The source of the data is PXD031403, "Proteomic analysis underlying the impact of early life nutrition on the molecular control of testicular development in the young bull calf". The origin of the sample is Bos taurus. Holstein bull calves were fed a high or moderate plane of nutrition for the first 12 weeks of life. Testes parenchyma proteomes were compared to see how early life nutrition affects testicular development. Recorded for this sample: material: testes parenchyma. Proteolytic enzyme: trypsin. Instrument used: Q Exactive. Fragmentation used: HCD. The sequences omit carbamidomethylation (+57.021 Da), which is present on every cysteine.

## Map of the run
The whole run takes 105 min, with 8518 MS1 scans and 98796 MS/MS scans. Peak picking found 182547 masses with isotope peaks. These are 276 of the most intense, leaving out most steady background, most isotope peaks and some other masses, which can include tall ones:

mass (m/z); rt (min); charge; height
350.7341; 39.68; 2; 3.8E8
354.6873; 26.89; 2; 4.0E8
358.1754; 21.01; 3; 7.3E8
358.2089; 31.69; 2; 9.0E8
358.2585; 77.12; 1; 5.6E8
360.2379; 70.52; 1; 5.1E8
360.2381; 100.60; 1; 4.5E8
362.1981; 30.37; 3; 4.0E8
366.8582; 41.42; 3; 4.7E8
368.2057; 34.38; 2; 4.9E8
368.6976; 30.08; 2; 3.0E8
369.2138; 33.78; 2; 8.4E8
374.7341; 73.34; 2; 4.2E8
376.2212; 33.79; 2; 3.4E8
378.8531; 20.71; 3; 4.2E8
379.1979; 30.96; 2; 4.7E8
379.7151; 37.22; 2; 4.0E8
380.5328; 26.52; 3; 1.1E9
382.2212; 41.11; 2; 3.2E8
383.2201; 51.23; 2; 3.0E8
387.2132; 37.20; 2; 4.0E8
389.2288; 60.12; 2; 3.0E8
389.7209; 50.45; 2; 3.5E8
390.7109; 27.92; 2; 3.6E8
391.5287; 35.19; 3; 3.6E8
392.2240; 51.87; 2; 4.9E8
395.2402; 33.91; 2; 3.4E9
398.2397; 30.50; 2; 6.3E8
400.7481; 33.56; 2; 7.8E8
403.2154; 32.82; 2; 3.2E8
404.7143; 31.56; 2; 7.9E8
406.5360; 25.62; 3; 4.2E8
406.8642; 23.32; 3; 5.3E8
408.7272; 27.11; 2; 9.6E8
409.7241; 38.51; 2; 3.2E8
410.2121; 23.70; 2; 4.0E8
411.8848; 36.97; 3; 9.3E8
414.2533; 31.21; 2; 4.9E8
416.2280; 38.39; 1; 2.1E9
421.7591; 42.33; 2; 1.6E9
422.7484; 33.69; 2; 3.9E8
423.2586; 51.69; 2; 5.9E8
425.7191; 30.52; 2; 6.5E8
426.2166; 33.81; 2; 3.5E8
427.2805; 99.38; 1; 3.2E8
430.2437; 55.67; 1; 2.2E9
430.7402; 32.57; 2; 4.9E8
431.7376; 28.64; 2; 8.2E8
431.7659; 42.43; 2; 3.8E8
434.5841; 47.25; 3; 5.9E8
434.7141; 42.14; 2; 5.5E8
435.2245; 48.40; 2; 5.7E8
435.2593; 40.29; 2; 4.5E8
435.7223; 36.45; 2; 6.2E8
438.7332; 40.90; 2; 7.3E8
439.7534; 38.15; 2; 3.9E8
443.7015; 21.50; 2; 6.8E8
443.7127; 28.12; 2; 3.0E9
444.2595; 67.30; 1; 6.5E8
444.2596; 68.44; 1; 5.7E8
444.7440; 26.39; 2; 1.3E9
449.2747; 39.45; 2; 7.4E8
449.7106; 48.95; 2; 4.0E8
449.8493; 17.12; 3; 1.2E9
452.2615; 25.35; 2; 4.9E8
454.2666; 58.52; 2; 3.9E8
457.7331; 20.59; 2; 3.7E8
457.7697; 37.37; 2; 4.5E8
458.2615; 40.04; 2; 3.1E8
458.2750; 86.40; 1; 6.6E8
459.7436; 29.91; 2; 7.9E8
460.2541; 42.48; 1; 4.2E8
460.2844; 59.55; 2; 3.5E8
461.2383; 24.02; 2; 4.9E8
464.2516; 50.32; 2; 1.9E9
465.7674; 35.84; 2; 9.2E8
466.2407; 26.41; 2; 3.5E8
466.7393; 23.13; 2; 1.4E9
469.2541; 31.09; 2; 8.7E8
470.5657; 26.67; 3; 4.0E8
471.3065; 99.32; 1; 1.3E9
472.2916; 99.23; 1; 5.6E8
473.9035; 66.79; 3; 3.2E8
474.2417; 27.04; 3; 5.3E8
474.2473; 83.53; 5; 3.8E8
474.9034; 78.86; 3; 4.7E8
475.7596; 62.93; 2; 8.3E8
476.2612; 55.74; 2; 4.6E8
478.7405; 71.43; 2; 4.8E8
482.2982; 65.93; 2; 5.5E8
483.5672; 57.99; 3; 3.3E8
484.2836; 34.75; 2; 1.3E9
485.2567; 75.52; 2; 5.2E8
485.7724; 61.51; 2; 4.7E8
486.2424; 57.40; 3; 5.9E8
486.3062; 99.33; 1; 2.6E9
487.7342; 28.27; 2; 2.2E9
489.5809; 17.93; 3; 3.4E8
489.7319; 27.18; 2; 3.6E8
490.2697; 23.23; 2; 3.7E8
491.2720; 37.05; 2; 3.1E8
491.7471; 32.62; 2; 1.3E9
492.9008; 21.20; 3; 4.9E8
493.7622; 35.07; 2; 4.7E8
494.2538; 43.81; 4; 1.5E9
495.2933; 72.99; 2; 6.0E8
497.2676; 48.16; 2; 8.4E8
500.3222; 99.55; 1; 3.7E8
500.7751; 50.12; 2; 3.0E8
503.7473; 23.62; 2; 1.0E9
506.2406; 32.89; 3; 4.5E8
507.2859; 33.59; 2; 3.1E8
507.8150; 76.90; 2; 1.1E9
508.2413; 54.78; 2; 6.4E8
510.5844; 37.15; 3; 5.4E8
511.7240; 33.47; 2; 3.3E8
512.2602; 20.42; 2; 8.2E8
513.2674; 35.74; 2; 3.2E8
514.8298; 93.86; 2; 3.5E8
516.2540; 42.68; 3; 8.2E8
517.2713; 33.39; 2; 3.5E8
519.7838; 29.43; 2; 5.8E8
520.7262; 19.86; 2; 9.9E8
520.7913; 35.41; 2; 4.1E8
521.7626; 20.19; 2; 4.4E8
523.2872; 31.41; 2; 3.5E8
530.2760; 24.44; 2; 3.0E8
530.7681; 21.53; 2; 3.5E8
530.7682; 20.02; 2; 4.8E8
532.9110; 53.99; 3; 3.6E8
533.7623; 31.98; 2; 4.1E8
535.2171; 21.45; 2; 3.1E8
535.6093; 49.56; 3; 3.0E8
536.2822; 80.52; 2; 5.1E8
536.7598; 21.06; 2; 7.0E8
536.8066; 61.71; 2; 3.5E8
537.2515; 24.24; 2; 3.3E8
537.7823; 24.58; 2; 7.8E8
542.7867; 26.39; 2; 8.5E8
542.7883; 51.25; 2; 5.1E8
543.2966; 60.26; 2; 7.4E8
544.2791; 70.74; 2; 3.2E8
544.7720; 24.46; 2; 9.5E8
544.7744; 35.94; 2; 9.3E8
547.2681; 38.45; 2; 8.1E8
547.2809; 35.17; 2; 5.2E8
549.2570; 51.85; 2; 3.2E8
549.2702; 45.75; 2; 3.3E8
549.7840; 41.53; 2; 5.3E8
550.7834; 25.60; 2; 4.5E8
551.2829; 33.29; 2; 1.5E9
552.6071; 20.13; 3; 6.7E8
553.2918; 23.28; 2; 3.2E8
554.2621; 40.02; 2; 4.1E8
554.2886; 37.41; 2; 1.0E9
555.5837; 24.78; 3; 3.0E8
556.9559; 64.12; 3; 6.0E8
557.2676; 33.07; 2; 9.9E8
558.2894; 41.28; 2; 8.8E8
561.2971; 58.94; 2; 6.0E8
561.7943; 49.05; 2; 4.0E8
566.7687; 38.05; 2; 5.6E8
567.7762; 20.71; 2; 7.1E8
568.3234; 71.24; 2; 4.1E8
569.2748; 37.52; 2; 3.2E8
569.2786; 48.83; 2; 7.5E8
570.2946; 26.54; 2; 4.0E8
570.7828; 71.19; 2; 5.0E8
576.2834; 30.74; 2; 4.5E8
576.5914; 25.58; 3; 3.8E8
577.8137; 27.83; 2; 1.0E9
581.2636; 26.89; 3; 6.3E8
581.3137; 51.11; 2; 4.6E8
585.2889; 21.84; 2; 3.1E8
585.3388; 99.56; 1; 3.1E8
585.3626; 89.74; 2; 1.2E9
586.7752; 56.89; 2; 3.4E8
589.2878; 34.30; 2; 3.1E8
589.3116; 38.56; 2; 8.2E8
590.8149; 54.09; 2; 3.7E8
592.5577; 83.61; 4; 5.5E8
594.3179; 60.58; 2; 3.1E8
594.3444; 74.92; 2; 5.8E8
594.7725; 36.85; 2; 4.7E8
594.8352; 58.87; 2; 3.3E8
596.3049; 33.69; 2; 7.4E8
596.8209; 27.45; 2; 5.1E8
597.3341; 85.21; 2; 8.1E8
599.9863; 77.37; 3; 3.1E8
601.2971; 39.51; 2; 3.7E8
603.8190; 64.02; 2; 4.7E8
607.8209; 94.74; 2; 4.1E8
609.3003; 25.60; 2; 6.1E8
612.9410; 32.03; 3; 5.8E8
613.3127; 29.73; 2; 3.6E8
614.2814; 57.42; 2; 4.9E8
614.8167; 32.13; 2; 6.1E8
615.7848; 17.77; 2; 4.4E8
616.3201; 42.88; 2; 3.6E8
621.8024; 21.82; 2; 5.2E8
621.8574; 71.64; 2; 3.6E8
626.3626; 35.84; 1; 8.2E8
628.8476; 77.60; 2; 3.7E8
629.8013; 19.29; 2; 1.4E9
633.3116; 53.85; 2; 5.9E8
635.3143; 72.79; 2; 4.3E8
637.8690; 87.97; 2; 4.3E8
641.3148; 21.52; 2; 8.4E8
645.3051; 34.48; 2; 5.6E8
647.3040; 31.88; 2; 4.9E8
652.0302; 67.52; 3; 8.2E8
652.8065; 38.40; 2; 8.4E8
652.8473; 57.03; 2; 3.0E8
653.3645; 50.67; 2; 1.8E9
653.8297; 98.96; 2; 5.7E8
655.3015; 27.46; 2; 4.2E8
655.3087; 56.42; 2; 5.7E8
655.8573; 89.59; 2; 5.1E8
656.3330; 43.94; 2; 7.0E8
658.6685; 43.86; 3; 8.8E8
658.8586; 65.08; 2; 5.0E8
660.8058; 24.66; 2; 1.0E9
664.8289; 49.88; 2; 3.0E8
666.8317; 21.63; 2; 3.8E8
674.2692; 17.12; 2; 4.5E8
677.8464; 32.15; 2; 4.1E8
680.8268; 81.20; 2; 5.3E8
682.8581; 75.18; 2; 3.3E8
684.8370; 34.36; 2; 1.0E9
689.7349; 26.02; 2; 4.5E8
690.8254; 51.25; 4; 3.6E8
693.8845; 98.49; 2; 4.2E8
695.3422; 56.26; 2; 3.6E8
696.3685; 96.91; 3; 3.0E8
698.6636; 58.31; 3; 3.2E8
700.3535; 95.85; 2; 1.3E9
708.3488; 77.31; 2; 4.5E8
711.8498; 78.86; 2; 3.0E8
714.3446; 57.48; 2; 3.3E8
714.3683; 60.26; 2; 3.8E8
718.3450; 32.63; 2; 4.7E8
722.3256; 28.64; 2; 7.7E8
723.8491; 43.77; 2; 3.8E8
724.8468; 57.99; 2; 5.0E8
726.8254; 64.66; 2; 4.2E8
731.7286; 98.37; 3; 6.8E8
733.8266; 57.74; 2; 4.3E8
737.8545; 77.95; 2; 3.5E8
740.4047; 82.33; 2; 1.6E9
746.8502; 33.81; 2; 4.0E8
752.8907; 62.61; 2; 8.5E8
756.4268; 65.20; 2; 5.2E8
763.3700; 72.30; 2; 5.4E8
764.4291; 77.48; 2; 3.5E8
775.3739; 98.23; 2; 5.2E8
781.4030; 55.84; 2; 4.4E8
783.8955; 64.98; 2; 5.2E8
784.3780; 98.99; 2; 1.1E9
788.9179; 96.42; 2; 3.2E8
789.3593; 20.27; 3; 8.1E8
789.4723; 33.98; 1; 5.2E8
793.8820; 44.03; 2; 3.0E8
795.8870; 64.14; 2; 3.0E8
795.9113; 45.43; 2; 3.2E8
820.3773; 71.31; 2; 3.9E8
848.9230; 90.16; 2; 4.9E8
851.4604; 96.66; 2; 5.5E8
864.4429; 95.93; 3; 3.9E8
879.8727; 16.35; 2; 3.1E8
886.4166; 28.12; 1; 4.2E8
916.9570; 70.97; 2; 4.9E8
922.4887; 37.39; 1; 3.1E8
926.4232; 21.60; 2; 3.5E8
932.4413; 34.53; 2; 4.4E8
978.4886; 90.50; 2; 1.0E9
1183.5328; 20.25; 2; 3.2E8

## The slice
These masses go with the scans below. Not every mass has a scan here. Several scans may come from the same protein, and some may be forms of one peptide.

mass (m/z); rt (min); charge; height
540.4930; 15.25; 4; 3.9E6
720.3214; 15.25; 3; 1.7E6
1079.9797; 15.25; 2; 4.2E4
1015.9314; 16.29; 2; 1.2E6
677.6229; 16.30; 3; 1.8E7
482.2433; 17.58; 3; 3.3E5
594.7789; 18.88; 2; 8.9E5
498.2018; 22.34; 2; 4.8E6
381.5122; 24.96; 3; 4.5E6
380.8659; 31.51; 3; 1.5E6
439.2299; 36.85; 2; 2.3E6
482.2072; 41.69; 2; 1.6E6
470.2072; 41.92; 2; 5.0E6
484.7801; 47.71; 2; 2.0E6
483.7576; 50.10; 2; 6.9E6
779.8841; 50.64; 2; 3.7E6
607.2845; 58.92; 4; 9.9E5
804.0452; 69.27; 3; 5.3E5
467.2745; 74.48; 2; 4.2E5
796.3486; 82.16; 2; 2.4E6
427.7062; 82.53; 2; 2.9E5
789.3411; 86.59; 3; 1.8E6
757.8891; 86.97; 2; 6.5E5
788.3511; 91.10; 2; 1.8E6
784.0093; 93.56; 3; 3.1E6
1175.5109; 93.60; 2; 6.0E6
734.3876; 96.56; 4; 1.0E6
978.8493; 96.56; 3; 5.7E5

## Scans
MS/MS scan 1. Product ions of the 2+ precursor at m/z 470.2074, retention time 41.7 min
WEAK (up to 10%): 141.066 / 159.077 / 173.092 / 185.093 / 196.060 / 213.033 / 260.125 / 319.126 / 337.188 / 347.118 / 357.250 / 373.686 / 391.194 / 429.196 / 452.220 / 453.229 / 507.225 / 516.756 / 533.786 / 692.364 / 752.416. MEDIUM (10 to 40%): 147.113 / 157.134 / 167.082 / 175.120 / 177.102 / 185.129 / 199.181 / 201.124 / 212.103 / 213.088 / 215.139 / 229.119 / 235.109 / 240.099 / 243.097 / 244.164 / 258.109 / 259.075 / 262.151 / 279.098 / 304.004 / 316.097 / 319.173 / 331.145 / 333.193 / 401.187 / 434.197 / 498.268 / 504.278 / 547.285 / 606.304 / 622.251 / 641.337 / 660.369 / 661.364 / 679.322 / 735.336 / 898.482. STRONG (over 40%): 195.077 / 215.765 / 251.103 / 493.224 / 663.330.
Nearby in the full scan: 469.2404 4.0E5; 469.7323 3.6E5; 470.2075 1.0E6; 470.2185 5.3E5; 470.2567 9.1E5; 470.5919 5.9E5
Annotation: y1 +K 147.113; y2 +W 333.193; y3 +C 493.224; y4 +L 606.304; y5 +G 663.330; b2-64 213.088; b2-18 259.075; b3-18 316.097; internal-GLC 331.145
Candidates:
1) EM(ox)GLCWK (prob. 99%)
Source protein: N-acylneuraminate cytidylyltransferase (CMAS, Q3SZM5)
Apparently also in the isolation window: DYLIDGSR, 2+, precursor 469.73. Ions: y1 175.120; y2 262.151; b2 279.098; y3 319.173; y4 434.197; y5 547.285; y6 660.369

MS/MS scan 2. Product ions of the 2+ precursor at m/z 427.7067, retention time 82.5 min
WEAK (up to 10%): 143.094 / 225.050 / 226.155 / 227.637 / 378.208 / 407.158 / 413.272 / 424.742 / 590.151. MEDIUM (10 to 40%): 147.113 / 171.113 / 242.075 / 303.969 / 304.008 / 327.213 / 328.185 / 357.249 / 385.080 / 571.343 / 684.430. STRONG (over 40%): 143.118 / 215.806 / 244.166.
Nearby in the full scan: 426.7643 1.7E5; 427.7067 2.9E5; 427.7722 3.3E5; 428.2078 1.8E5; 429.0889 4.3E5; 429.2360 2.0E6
Annotation: -
Candidates: no confident match

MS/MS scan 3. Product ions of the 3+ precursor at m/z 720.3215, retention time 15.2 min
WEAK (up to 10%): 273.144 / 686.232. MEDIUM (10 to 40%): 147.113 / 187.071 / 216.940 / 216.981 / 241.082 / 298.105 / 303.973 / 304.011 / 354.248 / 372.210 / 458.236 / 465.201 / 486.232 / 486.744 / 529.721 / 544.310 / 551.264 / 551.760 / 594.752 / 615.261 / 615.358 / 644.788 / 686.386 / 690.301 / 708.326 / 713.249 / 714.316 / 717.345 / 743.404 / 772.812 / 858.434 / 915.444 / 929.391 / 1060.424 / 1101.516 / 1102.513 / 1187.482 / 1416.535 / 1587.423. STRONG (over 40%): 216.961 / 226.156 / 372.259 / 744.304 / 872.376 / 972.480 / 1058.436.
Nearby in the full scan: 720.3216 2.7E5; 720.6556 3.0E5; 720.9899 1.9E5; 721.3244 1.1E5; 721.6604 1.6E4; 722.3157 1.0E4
Annotation: y1 +K 147.113; y3 +PK 372.259; y5 +GD 544.310; y6 +A 615.358; y7 +A 686.386; y8 +G 743.404; y8(2+) 372.210; y9 +D 858.434; y10 +G 915.444; y10(2+) 458.236; y11 +G 972.480; y11(2+) 486.744; y12 +E 1101.516; y12(2+) 551.264; y15(2+) +QGE 708.326; b4 486.232; b6 +EE 744.304; b7 +Q 872.376; b8 +G 929.391; b8(2+) 465.201; b9 +E 1058.436; b9(2+) 529.721; b10 +E 1187.482; b13 +GGD 1416.535; b15(2+) +GA 772.812; y3-18 354.248; p-18(3+) 714.316; internal-GE 187.071; internal-PK 226.156; y12+i 1102.513
Candidates:
1) AREEEEQGEEGGDGAAGDPKK (prob. 99%)
Source protein: PDGFA associated protein 1 (PDAP1, A0AAA9TKV8)

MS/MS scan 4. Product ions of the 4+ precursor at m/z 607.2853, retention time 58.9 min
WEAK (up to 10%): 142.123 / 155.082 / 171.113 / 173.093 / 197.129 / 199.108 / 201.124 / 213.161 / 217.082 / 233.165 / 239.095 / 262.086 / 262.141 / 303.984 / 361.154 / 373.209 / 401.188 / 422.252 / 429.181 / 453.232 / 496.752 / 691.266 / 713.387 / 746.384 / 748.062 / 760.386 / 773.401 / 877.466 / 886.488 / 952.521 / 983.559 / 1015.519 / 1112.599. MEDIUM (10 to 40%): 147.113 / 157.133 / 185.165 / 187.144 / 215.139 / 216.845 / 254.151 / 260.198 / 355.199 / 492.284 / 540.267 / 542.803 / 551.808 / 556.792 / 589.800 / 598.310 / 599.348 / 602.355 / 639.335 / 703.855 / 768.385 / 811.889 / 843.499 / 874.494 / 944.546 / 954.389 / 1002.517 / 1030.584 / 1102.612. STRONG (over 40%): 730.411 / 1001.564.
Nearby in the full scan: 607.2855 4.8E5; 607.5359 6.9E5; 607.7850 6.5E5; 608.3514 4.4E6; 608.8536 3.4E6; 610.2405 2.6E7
Annotation: y1 +K 147.113; y7(2+) 453.232; y8(2+) +S 496.752; y9(2+) +S 540.267; y10(2+) +V 589.800; y11(2+) +V 639.335; y12(2+) +E 703.855; y14(2+) +SE 811.889; b6 691.266; b4-18 429.181
Candidates:
1) EM(ox)GIEDISEEVVSSHQSYSRK (prob. 99%)
Source protein: CD34 molecule (CD34, A0A3Q1LL53)

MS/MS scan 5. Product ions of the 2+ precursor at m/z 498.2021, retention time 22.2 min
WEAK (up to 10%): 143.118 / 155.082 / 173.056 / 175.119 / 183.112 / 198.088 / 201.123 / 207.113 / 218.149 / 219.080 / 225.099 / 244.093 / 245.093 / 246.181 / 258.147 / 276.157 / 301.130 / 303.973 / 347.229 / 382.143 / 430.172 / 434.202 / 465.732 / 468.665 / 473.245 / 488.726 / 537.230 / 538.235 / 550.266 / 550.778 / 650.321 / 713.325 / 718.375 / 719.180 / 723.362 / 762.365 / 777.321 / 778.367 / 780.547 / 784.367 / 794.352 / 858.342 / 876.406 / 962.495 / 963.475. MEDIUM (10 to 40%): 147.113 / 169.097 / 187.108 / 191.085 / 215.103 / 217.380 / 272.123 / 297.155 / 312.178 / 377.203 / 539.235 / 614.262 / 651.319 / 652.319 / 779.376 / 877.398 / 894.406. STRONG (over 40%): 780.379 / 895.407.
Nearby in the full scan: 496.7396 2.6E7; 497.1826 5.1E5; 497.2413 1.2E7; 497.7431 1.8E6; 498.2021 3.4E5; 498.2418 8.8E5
Annotation: y1 +R 175.119; y4 +YEM(ox) 614.262; y5 +Y 777.321; b2 +M(ox)A 219.080; b3 +Y 382.143; y4-64 550.266; y5-64 713.325; y6-64 784.367; b2-64 155.082; a2 191.085
Candidates:
1) M(ox)AYYEM(ox)R (prob. 90%)
Source protein: N-acylneuraminate cytidylyltransferase (CMAS, Q3SZM5)
Apparently also in the isolation window: VDGALCTEK, 2+, precursor 496.74. Ions: y1 147.113; b2 215.103; b3 272.123; y2 276.157; y3 377.203; y4 537.230; y5 650.321

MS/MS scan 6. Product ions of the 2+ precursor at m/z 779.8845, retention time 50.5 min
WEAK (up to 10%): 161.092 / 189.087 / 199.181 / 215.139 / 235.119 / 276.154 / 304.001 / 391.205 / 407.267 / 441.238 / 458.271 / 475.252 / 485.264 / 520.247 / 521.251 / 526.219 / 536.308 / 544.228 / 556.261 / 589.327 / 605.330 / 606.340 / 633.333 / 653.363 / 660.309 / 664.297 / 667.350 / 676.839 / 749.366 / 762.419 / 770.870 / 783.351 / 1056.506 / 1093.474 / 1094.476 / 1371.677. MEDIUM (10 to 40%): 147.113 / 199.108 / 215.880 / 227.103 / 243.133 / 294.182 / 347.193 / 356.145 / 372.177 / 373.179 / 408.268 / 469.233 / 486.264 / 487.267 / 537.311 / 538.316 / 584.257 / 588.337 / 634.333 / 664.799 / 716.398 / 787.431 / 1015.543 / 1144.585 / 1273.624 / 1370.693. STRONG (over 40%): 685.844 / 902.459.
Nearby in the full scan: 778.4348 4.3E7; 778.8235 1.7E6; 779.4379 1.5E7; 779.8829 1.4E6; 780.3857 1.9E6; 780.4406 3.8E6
Annotation: y1 +K 147.113; y2 +E 276.154; y3 +A 347.193; y4 +Q 475.252; y5 +L 588.337; y6 +Q 716.398; y7 +A 787.431; y8 +D 902.459; y9 +I 1015.543; y10 +E 1144.585; y11 +E 1273.624; y12 +P 1370.693; y12(2+) 685.844; b2 +TS 189.087; b5 +PEE 544.228; y12-18(2+) 676.839; b5-18 526.219; a2 161.092; p-18(2+) 770.870; internal-PE-28 199.108; internal-EI-28 215.139; internal-PE 227.103; internal-EI 243.133; internal-PEE 356.145; internal-EEI 372.177; internal-PEEI 469.233; internal-PEEID 584.257
Candidates:
1) TSPEEIDAQLQAEK (prob. 99%)
Source protein: PDGFA associated protein 1 (PDAP1, A0AAA9TKV8)

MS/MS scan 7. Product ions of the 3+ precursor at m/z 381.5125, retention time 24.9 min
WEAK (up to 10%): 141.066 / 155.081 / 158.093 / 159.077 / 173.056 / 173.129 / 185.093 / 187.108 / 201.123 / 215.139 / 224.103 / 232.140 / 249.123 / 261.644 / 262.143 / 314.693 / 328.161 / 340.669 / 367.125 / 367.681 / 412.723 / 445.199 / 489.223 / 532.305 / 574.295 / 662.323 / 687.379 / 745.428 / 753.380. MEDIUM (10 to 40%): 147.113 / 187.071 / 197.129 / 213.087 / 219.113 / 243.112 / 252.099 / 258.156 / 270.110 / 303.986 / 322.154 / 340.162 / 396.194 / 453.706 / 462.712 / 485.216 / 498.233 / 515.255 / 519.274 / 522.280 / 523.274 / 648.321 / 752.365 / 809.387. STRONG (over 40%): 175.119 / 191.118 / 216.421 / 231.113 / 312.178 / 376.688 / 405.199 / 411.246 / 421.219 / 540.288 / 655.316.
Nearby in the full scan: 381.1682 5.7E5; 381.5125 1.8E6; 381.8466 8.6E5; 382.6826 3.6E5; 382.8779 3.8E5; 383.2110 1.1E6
Annotation: y1 +R 175.119; y2 +H 312.178; y3 +V 411.246; y4 +E 540.288; y5 +D 655.316; y5(2+) 328.161; y6 +P 752.365; y6(2+) 376.688; y7 +G 809.387; y7(2+) 405.199; y8(2+) +D 462.712; y9(2+) +A 498.233; b2 +FA 219.113; y1-17 158.093; y4-18 522.280; y4-18(2+) 261.644; y6-18(2+) 367.681; y7-18(2+) 396.194; y8-18(2+) 453.706; y9-18(2+) 489.223; a2 191.118; internal-GP 155.081; internal-AD-28 159.077; internal-DG 173.056; internal-PD-28 185.093; internal-AD 187.071; internal-PD 213.087; internal-DGP 270.110
Candidates:
1) FADGPDEVHR (prob. 99%)
Source protein: Acyl-CoA dehydrogenase family member 10 (LOC511425, A0AAA9TJ26)

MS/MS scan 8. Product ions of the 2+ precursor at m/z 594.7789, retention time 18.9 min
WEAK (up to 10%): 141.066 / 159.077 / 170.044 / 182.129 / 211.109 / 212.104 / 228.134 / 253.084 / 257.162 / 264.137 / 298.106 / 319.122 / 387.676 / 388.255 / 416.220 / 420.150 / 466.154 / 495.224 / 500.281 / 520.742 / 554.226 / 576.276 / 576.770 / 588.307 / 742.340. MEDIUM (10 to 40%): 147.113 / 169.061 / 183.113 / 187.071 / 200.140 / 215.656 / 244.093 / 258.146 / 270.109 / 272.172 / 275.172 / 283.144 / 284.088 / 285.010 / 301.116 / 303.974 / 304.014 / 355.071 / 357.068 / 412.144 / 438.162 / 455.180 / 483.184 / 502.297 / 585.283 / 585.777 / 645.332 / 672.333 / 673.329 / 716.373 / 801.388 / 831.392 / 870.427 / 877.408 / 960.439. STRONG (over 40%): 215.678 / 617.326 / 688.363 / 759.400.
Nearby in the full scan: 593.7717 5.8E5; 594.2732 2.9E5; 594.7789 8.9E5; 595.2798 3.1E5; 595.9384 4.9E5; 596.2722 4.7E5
Annotation: y1 +K 147.113; y2 +Q 275.172; y3 +L 388.255; y4 +N 502.297; y5 +D 617.326; y6 +A 688.363; y7 +A 759.400; b2 +EG 187.071; y2-18 257.162; y2-17 258.146; y8-17 870.427; b2-18 169.061; b3-18 284.088; b4-18 412.144; b5-18 483.184; b6-18 554.226; a2 159.077; p-18(2+) 585.777; internal-GDQ 301.116
Candidates:
1) EGDQAADNLQK (prob. 99%)
Source protein: Oxidation resistance protein 1 (OXR1, A5PKL1)

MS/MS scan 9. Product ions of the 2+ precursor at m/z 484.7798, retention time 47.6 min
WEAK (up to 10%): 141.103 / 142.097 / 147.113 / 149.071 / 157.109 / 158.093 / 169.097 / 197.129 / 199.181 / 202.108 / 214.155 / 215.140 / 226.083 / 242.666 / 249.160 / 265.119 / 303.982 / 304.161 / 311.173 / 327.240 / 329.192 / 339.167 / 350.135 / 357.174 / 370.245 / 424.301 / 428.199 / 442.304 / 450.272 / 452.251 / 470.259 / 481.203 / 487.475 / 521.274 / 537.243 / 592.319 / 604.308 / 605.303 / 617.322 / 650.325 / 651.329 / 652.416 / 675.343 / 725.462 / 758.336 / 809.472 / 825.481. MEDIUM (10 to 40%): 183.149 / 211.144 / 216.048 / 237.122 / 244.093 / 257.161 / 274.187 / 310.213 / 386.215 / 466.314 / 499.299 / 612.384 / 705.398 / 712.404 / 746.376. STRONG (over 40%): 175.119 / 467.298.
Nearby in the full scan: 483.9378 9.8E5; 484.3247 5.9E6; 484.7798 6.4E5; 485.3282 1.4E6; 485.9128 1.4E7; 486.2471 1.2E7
Annotation: y1 +R 175.119; y3 +PG 329.192; y4 +G 386.215; y5 +L 499.299; y6 +I 612.384; y7 +I 725.462; b2 +EN 244.093; b3 +I 357.174; b4 +I 470.259; y1-18 157.109; y1-17 158.093; b2-18 226.083; b3-18 339.167; b4-18 452.251
Candidates:
1) ENIILGPGR (prob. 99%)
Source protein: Acyl-CoA dehydrogenase family member 10 (LOC511425, A0AAA9TJ26)

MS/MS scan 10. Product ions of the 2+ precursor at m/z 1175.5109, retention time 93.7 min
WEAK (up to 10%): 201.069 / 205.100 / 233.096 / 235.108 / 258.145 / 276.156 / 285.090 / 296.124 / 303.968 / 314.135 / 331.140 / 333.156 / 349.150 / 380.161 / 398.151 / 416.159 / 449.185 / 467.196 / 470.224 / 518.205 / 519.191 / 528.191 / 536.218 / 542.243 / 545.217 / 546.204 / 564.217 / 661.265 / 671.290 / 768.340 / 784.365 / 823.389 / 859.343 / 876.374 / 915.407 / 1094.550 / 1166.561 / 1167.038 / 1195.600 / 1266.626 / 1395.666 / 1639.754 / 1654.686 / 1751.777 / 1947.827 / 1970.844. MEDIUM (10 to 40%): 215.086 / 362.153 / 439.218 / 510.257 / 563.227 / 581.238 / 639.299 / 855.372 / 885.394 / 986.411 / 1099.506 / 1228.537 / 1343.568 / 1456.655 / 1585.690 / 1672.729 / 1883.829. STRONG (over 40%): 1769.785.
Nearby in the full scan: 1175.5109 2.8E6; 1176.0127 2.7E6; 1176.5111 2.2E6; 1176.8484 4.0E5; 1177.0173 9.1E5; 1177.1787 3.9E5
Annotation: y2 +EK 276.156; y3 +Y 439.218; y4 +A 510.257; y5 +E 639.299; y6 +E 768.340; y7 +S 855.372; y8 +M 986.411; y9 +L 1099.506; y10 +E 1228.537; y11 +D 1343.568; y12 +L 1456.655; y13 +E 1585.690; y14 +S 1672.729; y15 +P 1769.785; y15(2+) 885.394; y16 +N 1883.829; y17 +S 1970.844; b2 +MT 233.096; b3 +F 380.161; b4 +S 467.196; b5 +N 581.238; y2-18 258.145; y15-18 1751.777; b2-18 215.086; b3-18 362.153; b4-18 449.185; b5-18 563.227; b5-17 564.217; b6-17 661.265; a2 205.100; internal-FS 235.108; internal-PSE-18 296.124; internal-PSE 314.135; internal-FSN-18 331.140; internal-FSN 349.150; internal-PSELD 542.243; internal-PSELDE 671.290
Candidates:
1) MTFSNPSELDELMSEEAYEK (prob. 99%)
Source protein: Glycine cleavage system H protein, mitochondrial (GCSH, P20821)

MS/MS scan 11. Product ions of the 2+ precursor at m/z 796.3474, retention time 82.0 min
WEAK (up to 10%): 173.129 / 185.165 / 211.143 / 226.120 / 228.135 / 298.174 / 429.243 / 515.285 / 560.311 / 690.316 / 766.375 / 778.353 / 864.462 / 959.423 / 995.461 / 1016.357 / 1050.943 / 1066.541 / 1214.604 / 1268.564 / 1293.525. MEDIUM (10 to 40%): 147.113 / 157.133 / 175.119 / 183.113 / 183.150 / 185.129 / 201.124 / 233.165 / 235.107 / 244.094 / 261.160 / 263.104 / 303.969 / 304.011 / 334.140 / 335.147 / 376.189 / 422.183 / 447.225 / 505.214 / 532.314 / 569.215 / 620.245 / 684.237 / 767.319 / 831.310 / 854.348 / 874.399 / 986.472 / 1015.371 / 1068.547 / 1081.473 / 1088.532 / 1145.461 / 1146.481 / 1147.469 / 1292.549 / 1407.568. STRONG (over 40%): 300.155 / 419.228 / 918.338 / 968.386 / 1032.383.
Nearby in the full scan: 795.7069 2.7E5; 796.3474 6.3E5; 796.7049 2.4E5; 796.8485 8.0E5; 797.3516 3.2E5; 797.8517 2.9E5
Annotation: y1 +R 175.119; y2 +C 335.147; y3 +S 422.183; y4 +M(ox) 569.215; y5 +D 684.237; y6 +F 831.310; y7 +S 918.338; y8 +N 1032.383; y9 +L 1145.461; y10 +F 1292.549; y11 +D 1407.568; b2 +IA 185.129; b3 +D 300.155; b4 +F 447.225; b5 +L 560.311; y5-64 620.245; y6-64 767.319; y7-64 854.348; y8-64 968.386; y8-17 1015.371; y9-64 1081.473; a2 157.133; a4 419.228; a5 532.314; internal-LN 228.135; internal-FL-28 233.165; internal-SF 235.107; internal-FL 261.160; internal-DF 263.104; internal-ADF 334.140; internal-DFL 376.189
Candidates:
1) IADFLNSFDM(ox)SCR (prob. 99%)
Source protein: Protein BRICK1 (BRK1, A8YXX8)

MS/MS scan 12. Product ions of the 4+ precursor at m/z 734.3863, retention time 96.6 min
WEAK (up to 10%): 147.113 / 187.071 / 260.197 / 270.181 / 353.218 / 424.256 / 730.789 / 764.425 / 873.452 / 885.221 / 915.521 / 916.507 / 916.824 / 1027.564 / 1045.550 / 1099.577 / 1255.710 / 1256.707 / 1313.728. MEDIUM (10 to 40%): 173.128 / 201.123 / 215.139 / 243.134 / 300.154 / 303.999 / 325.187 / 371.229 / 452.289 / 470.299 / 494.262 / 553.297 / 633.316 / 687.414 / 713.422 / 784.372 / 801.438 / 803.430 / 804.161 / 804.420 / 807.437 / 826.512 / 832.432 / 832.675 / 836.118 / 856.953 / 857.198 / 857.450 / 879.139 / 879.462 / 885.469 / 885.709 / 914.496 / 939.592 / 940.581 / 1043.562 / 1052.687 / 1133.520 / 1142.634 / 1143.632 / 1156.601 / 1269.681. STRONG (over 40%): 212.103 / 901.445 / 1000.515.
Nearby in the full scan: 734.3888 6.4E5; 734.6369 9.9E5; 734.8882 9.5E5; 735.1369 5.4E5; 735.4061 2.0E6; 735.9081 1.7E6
Annotation: y1 +K 147.113; y2 +I 260.197; y6 713.422; y7 +L 826.512; y8 +L 939.592; y8(2+) 470.299; y9 +L 1052.687; y12(2+) +PSH 687.414; y22(3+) 836.118; y23(3+) +E 879.139; y24(3+) +L 916.824; b2 +AD 187.071; b3 +L 300.154
Candidates:
1) ADLESESFRPNLSDPSHLLLPDQIIK (prob. 90%)
Source protein: Oxidation resistance protein 1 (OXR1, A5PKL1)

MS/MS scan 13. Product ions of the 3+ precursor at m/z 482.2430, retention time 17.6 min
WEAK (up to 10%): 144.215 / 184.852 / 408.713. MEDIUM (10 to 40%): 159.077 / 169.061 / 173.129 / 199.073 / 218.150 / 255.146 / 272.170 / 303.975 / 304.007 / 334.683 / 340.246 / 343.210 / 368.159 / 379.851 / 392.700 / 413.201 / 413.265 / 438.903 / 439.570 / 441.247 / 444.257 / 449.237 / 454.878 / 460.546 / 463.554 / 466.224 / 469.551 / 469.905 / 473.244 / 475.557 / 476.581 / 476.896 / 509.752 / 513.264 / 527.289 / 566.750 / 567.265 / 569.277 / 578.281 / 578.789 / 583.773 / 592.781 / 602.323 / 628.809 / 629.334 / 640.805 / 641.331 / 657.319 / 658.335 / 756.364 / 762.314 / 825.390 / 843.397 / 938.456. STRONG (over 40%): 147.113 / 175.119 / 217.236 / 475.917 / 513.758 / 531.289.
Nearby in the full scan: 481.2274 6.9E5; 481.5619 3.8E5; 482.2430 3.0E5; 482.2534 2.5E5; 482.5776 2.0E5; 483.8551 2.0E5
Annotation: y1 +R 175.119; y2 +P 272.170; y3 +A 343.210; y4 +T 444.257; y5 +S 531.289; y6 +A 602.323; b5 527.289; b6 +N 641.331; b7 +D 756.364; b8 +S 843.397; y2-17 255.146; y13-18(2+) 657.319; b8-18 825.390; b8-18(2+) 413.201
Candidates:
1) IRDAANDSASTAPR (prob. 99%)
Source protein: Oxidation resistance protein 1 (OXR1, A5PKL1)

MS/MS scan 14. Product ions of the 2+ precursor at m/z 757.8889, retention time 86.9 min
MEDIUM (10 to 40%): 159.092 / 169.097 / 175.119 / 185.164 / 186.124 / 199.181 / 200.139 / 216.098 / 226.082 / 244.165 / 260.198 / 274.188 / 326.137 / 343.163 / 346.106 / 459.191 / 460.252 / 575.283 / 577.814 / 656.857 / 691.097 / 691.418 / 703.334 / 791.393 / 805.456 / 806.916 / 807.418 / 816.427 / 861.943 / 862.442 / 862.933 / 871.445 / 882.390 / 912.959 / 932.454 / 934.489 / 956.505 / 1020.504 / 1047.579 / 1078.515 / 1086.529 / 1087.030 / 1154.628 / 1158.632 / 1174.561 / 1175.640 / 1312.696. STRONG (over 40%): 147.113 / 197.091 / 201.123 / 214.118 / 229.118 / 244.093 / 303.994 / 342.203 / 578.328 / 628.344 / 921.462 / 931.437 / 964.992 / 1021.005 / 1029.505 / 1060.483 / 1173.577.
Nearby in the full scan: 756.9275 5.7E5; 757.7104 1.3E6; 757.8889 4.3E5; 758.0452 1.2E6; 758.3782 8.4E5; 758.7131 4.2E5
Annotation: y1 +R 175.119; y2 +V 274.188; y4 +GE 460.252; y5 +D 575.283; y6 +Q 703.334; y7 +L 816.427; y8 +D 931.437; y9 +E 1060.483; y10 +L 1173.577; b2 +DL 229.118; b3 +L 342.203; y6-18(2+) 343.163; a2 201.123
Candidates:
1) DLLLEDLQDGEVR (prob. 99%)
Source protein: Rho guanine nucleotide exchange factor 3 (ARHGEF3, A0A3Q1MA88)
Apparently also in the isolation window: VNESTQNWHQLENIGNFIK, 3+, precursor 757.71. Ions: y1 147.113; b2 214.118; y2 260.198; y5 578.328; y6 691.418; y7 805.456; y9 1047.579; y10 1175.640; y11 1312.696

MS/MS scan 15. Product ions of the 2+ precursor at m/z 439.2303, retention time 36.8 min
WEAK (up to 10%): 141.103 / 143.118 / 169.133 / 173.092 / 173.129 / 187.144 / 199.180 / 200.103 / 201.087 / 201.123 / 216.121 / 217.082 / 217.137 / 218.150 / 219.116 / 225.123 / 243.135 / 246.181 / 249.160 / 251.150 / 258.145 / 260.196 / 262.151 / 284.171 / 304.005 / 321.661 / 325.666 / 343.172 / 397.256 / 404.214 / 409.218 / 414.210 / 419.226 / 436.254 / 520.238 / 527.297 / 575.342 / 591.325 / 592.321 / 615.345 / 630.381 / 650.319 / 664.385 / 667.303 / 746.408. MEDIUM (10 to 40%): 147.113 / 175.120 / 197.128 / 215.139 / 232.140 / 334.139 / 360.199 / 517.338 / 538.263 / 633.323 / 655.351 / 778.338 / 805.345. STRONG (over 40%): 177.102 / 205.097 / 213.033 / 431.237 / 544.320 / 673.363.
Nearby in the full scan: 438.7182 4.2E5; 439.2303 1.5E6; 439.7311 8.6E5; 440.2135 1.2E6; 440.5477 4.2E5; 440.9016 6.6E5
Annotation: y1 +R 175.120; y2 +G 232.140; y3 +Q 360.199; y4 +A 431.237; y4(2+) 216.121; y5 +I 544.320; y6 +E 673.363; b2 +GF 205.097; b3 +E 334.139; y3-17 343.172; y4-17 414.210; y5-17 527.297; y6-18 655.351; a2 177.102; internal-AQ 200.103; internal-EI-28 215.139; internal-EI-18 225.123; internal-EI 243.135
Candidates:
1) GFEIAQGR (prob. 99%)
Source protein: Acyl-CoA dehydrogenase family member 10 (LOC511425, A0AAA9TJ26)

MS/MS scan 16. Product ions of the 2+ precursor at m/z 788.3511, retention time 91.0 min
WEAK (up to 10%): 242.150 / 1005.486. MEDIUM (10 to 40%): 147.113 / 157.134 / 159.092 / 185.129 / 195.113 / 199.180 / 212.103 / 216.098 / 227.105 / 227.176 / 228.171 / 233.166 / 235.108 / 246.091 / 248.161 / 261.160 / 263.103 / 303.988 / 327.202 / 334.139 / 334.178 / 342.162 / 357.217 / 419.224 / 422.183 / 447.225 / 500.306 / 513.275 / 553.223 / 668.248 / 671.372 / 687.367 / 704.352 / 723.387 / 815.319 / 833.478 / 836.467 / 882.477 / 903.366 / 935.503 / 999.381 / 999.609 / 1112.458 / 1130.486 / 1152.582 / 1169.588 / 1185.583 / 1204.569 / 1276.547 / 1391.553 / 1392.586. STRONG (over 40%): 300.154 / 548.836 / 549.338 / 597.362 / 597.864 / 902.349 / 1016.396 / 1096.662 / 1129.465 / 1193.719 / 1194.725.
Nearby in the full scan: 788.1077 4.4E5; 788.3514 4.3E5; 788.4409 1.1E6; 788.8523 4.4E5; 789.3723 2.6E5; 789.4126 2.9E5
Against scan 11, this peptide measures about 15.99 Da lighter. The peaks in common include that scan's b2, b3, b4 and y3. Shifted by that mass: that scan's y4 to 553.223, y5 to 668.248, y6 to 815.319, y7 to 902.349, y8 to 1016.396.
Annotation: y3 +SCR 422.183; y4 +M 553.223; y5 +D 668.248; y6 +F 815.319; y7 +S 902.349; y8 +N 1016.396; y9 +L 1129.465; y10 +F 1276.547; y11 +D 1391.553; b2 +IA 185.129; b3 +D 300.154; b4 +F 447.225; y8-17 999.381; y9-17 1112.458; a2 157.134; internal-ADF 334.139
Candidates:
1) IADFLNSFDMSCR (prob. 99%)
Source protein: Protein BRICK1 (BRK1, A8YXX8)

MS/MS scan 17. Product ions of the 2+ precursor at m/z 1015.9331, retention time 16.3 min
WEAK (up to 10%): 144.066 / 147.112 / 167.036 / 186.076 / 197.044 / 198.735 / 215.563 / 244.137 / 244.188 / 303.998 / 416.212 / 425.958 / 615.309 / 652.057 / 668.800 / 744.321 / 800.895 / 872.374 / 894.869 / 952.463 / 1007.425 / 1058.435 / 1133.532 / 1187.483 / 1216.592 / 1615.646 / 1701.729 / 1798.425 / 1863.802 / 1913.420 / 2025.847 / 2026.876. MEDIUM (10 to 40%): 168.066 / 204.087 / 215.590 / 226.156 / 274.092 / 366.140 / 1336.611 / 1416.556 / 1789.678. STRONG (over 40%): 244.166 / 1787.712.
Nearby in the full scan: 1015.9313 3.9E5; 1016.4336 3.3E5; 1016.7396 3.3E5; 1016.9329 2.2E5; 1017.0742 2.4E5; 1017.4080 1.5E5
Relative to scan 3, this peptide measures about 128.09 Da lighter. Shared peaks include that scan's b6, b7, b9, b10, b13 and y1. Moved by the same mass: that scan's y3 to 244.166 (y2 here), y5 to 416.212 (y4 here), y8 to 615.309 (y7 here).
Annotation: y1 +K 147.112; y2 +P 244.166; y4 +GD 416.212; y7 +GAA 615.309; b6 744.321; b7 +Q 872.374; b9 +GE 1058.435; b10 +E 1187.483; b13 +GGD 1416.556; b16 +GAA 1615.646; b18 +GD 1787.712; y2-18 226.156; p-17(2+) 1007.425
Candidates:
1) AREEEEQGEEGGDGAAGDPK (prob. 90%)
Source protein: PDGFA associated protein 1 (PDAP1, A0AAA9TKV8)

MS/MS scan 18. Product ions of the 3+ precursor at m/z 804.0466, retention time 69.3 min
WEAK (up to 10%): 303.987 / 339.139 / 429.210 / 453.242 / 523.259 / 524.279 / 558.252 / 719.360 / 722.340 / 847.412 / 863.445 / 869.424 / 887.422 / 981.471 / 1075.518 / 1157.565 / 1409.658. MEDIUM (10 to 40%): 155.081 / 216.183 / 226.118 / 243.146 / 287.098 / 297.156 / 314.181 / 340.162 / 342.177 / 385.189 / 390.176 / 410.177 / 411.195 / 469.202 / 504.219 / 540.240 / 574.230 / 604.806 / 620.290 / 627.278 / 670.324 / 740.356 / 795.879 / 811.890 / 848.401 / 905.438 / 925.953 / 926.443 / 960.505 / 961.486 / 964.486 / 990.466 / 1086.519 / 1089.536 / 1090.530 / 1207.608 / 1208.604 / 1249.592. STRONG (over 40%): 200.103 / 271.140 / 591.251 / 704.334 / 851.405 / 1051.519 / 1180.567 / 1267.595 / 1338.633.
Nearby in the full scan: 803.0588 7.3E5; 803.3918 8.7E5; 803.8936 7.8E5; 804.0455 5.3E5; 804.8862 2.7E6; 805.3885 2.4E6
Annotation: y14(2+) 811.890; y16(2+) +DI 925.953; y17(2+) +E 990.466; y19(2+) +GI 1075.518; y17-18(2+) 981.471
Candidates:
1) EMGIEDISEEVVSSHQSYSRK (prob. 60%)
Source protein: CD34 molecule (CD34, A0A3Q1LL53), if the peptide is right
Apparently also in the isolation window: AGAAASESLFISNHAY, 2+, precursor 804.89. Ions: b3 200.103; b4 271.140; b5 342.177; y3 390.176; b6 429.210; y4 504.219; b7 558.252; y5 591.251; y6 704.334; y7 851.405; b10 905.438; y8 964.486; y9 1051.519; y10 1180.567; y11 1267.595; y12 1338.633

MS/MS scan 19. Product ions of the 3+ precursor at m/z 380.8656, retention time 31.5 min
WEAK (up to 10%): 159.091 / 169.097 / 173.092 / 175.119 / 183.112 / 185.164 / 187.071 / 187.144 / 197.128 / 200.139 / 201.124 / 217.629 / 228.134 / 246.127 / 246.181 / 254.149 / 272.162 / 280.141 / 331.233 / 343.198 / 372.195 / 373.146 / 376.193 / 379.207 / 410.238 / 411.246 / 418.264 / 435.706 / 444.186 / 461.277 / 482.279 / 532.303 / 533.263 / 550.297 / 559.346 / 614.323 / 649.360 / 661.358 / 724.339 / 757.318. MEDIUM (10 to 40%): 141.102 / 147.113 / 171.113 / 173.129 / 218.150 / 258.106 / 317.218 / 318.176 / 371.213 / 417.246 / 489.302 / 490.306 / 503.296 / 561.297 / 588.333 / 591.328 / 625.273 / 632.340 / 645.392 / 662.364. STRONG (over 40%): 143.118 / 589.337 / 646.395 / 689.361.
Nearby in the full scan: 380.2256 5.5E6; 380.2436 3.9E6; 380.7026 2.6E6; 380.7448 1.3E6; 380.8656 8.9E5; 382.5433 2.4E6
Annotation: y1 +K 147.113; y3 +GN 318.176; y4 +V 417.246; b3 +AAH 280.141; b4 +V 379.207; b6 +MD 625.273; b7 +V 724.339
Candidates:
1) AAHVMDVVGNK (prob. 90%)
Source protein: Acyl-CoA dehydrogenase family member 10 (LOC511425, A0AAA9TJ26)

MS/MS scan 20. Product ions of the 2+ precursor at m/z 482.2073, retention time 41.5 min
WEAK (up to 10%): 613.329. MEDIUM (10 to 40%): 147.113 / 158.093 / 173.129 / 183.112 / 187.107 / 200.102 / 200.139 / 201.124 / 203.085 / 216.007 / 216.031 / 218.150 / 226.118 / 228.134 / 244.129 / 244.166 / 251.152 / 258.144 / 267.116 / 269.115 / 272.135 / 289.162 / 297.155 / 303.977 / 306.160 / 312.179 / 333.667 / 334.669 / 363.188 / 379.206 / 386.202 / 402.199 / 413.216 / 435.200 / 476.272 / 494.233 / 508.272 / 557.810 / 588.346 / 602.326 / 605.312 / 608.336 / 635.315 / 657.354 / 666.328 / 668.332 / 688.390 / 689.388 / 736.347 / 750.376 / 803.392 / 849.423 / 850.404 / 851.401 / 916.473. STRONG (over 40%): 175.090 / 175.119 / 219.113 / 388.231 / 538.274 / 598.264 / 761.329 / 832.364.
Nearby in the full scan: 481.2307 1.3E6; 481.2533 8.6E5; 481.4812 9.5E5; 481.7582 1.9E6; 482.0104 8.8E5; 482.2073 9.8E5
Annotation: y1 +R 175.119; y2 +M 306.160; y3 +E 435.200; y4 +Y 598.264; y5 +Y 761.329; y6 +A 832.364; b2 +MA 203.085; y1-17 158.093; a2 175.090
Candidates:
1) MAYYEMR (prob. 99%)
Source protein: N-acylneuraminate cytidylyltransferase (CMAS, Q3SZM5)
Apparently also in the isolation window: SGVAAPQAQVVLHQPEHR, 4+, precursor 481.76. Ions: b3 244.129; y2 312.179; b5 386.202; y4 538.274; y5 666.328; y6 803.392; y7 916.473

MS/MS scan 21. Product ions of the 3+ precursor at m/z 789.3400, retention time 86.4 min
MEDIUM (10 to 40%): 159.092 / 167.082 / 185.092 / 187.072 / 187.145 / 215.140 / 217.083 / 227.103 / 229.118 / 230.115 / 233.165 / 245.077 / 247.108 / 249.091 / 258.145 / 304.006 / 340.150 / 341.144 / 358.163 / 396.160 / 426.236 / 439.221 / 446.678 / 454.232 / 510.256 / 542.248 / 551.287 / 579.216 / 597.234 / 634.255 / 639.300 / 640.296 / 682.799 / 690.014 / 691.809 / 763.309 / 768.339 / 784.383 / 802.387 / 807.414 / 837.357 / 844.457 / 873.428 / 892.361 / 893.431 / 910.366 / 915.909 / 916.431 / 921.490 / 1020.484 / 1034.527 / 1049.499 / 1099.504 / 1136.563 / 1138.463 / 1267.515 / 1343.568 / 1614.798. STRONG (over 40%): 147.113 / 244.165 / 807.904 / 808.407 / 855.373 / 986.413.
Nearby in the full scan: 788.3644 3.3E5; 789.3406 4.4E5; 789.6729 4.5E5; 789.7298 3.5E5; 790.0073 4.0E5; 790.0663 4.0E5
Compared with scan 10, the neutral mass is about 15.99 Da heavier. The peaks in common include that scan's y3, y4, y5, y6, y7, y8, y9 and y11. Moved by the same mass: scan 10's b2 to 249.091, b3 to 396.160, b5 to 597.234.
Annotation: y1 +K 147.113; y3 +YE 439.221; y4 +A 510.256; y5 +E 639.300; y6 +E 768.339; y7 +S 855.373; y8 +M 986.413; y9 +L 1099.504; y11 +DE 1343.568; b2 +M(ox)T 249.091; b3 +F 396.160; b5 +SN 597.234; b8 +PSE 910.366; b11 +LDE 1267.515; y2-18 258.145; y7-18 837.357; b2-64 185.092; b7-18 763.309; internal-ELD-18 340.150; internal-ELD 358.163; internal-PSELD 542.248
Candidates:
1) M(ox)TFSNPSELDELMSEEAYEK (prob. 99%)
Source protein: Glycine cleavage system H protein, mitochondrial (GCSH, P20821)

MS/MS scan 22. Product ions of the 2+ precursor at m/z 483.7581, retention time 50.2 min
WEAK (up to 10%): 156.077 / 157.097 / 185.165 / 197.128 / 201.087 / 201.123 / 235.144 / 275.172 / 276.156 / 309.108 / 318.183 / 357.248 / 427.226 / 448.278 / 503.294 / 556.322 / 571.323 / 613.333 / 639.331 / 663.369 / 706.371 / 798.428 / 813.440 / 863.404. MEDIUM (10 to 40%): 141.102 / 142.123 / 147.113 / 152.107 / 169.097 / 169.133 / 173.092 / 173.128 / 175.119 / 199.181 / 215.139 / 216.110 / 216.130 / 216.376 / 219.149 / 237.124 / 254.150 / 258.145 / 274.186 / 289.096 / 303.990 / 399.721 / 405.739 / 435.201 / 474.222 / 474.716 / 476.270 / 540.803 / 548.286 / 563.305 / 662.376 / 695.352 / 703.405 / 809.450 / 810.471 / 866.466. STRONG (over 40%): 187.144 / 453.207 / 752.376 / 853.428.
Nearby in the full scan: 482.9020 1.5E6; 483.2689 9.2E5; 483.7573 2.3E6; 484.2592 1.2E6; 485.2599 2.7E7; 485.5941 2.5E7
Annotation: y1 +K 147.113; y2 +Q 275.172; y3 +C 435.201; y4 +L 548.286; y5 +F 695.352; y6 +G 752.376; y7 +T 853.428; b2 +LT 215.139; y2-17 258.145; b2-18 197.128; b3-18 254.150; a2 187.144; internal-GFL 318.183
Candidates:
1) LTGFLCQK (prob. 99%)
Source protein: CD34 molecule (CD34, A0A3Q1LL53)

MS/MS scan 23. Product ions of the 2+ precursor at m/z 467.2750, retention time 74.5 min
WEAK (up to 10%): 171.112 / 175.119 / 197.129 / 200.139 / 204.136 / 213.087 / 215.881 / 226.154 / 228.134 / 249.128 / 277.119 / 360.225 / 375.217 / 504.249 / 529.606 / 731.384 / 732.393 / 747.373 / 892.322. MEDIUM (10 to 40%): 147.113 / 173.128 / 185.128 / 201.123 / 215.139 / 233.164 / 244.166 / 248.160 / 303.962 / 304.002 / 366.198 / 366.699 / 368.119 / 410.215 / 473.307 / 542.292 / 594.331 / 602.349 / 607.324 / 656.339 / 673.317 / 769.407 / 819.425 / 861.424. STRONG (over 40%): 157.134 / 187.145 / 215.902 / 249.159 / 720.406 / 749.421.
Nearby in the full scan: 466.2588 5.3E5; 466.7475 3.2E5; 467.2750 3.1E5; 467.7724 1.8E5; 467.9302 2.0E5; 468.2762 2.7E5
Annotation: y1 +K 147.113; y3 +NV 360.225; y4 +L 473.307; y5 +E 602.349; y6 +F 749.421; y6(2+) 375.217; b2 +AL 185.128; y6-17 732.393; y6-17(2+) 366.699; a2 157.134
Candidates:
1) ALFELNVK (prob. 95%)
Source protein: NAD(+) diphosphatase (NUDT13, Q1RMI9)

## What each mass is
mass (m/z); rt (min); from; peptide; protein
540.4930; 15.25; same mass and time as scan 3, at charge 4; AREEEEQGEEGGDGAAGDPKK; PDAP1
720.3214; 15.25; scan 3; AREEEEQGEEGGDGAAGDPKK; PDAP1
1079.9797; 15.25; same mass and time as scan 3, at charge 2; AREEEEQGEEGGDGAAGDPKK; PDAP1
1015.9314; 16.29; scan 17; AREEEEQGEEGGDGAAGDPK; PDAP1
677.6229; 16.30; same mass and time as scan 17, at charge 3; AREEEEQGEEGGDGAAGDPK; PDAP1
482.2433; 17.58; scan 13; IRDAANDSASTAPR; OXR1
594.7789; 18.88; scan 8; EGDQAADNLQK; OXR1
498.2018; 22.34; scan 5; M(ox)AYYEM(ox)R; CMAS
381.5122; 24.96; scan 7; FADGPDEVHR; Acyl-CoA dehydrogenase family member 10 (A0AAA9TJ26)
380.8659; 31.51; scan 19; AAHVMDVVGNK; Acyl-CoA dehydrogenase family member 10 (A0AAA9TJ26)
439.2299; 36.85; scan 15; GFEIAQGR; Acyl-CoA dehydrogenase family member 10 (A0AAA9TJ26)
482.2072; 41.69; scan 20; MAYYEMR; CMAS
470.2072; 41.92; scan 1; EM(ox)GLCWK; CMAS
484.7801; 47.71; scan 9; ENIILGPGR; Acyl-CoA dehydrogenase family member 10 (A0AAA9TJ26)
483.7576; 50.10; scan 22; LTGFLCQK; CD34
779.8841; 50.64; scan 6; TSPEEIDAQLQAEK; PDAP1
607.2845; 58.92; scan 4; EM(ox)GIEDISEEVVSSHQSYSRK; CD34
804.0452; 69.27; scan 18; EMGIEDISEEVVSSHQSYSRK (uncertain); CD34, if the peptide is right
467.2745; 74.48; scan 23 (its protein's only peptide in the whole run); ALFELNVK; NUDT13 (rests on one peptide)
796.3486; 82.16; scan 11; IADFLNSFDM(ox)SCR; BRK1
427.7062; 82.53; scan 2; not assigned; -
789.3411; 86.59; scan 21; M(ox)TFSNPSELDELMSEEAYEK; GCSH
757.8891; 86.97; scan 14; DLLLEDLQDGEVR; ARHGEF3
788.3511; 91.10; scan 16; IADFLNSFDMSCR; BRK1
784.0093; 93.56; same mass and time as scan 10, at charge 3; MTFSNPSELDELMSEEAYEK; GCSH
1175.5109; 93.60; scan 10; MTFSNPSELDELMSEEAYEK; GCSH
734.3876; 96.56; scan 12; ADLESESFRPNLSDPSHLLLPDQIIK; OXR1
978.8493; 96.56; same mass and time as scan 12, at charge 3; ADLESESFRPNLSDPSHLLLPDQIIK; OXR1

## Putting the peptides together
- Scans 1, 5 and 20: 2 peptides of N-acylneuraminate cytidylyltransferase (CMAS, Q3SZM5). These scans cover residues 235-241 and 360-366 of its 434 residues.
- Scans 3, 6 and 17: 3 peptides of PDGFA associated protein 1 (PDAP1, A0AAA9TKV8). These scans cover residues 140-153 and 156-176 of its 304 residues.
- Scans 4 and 22: 2 peptides of CD34 molecule (CD34, A0A3Q1LL53). These scans cover residues 214-221 and 267-287 of its 383 residues. Scan 18 may belong here too.
- Scans 7, 9, 15 and 19: 4 peptides of Acyl-CoA dehydrogenase family member 10 (LOC511425, A0AAA9TJ26). These scans cover residues 959-975, 1039-1049 and 1100-1109 of its 1121 residues.
- Scans 8, 12 and 13: 3 peptides of Oxidation resistance protein 1 (OXR1, A5PKL1). These scans cover residues 316-329, 424-434 and 695-720 of its 872 residues.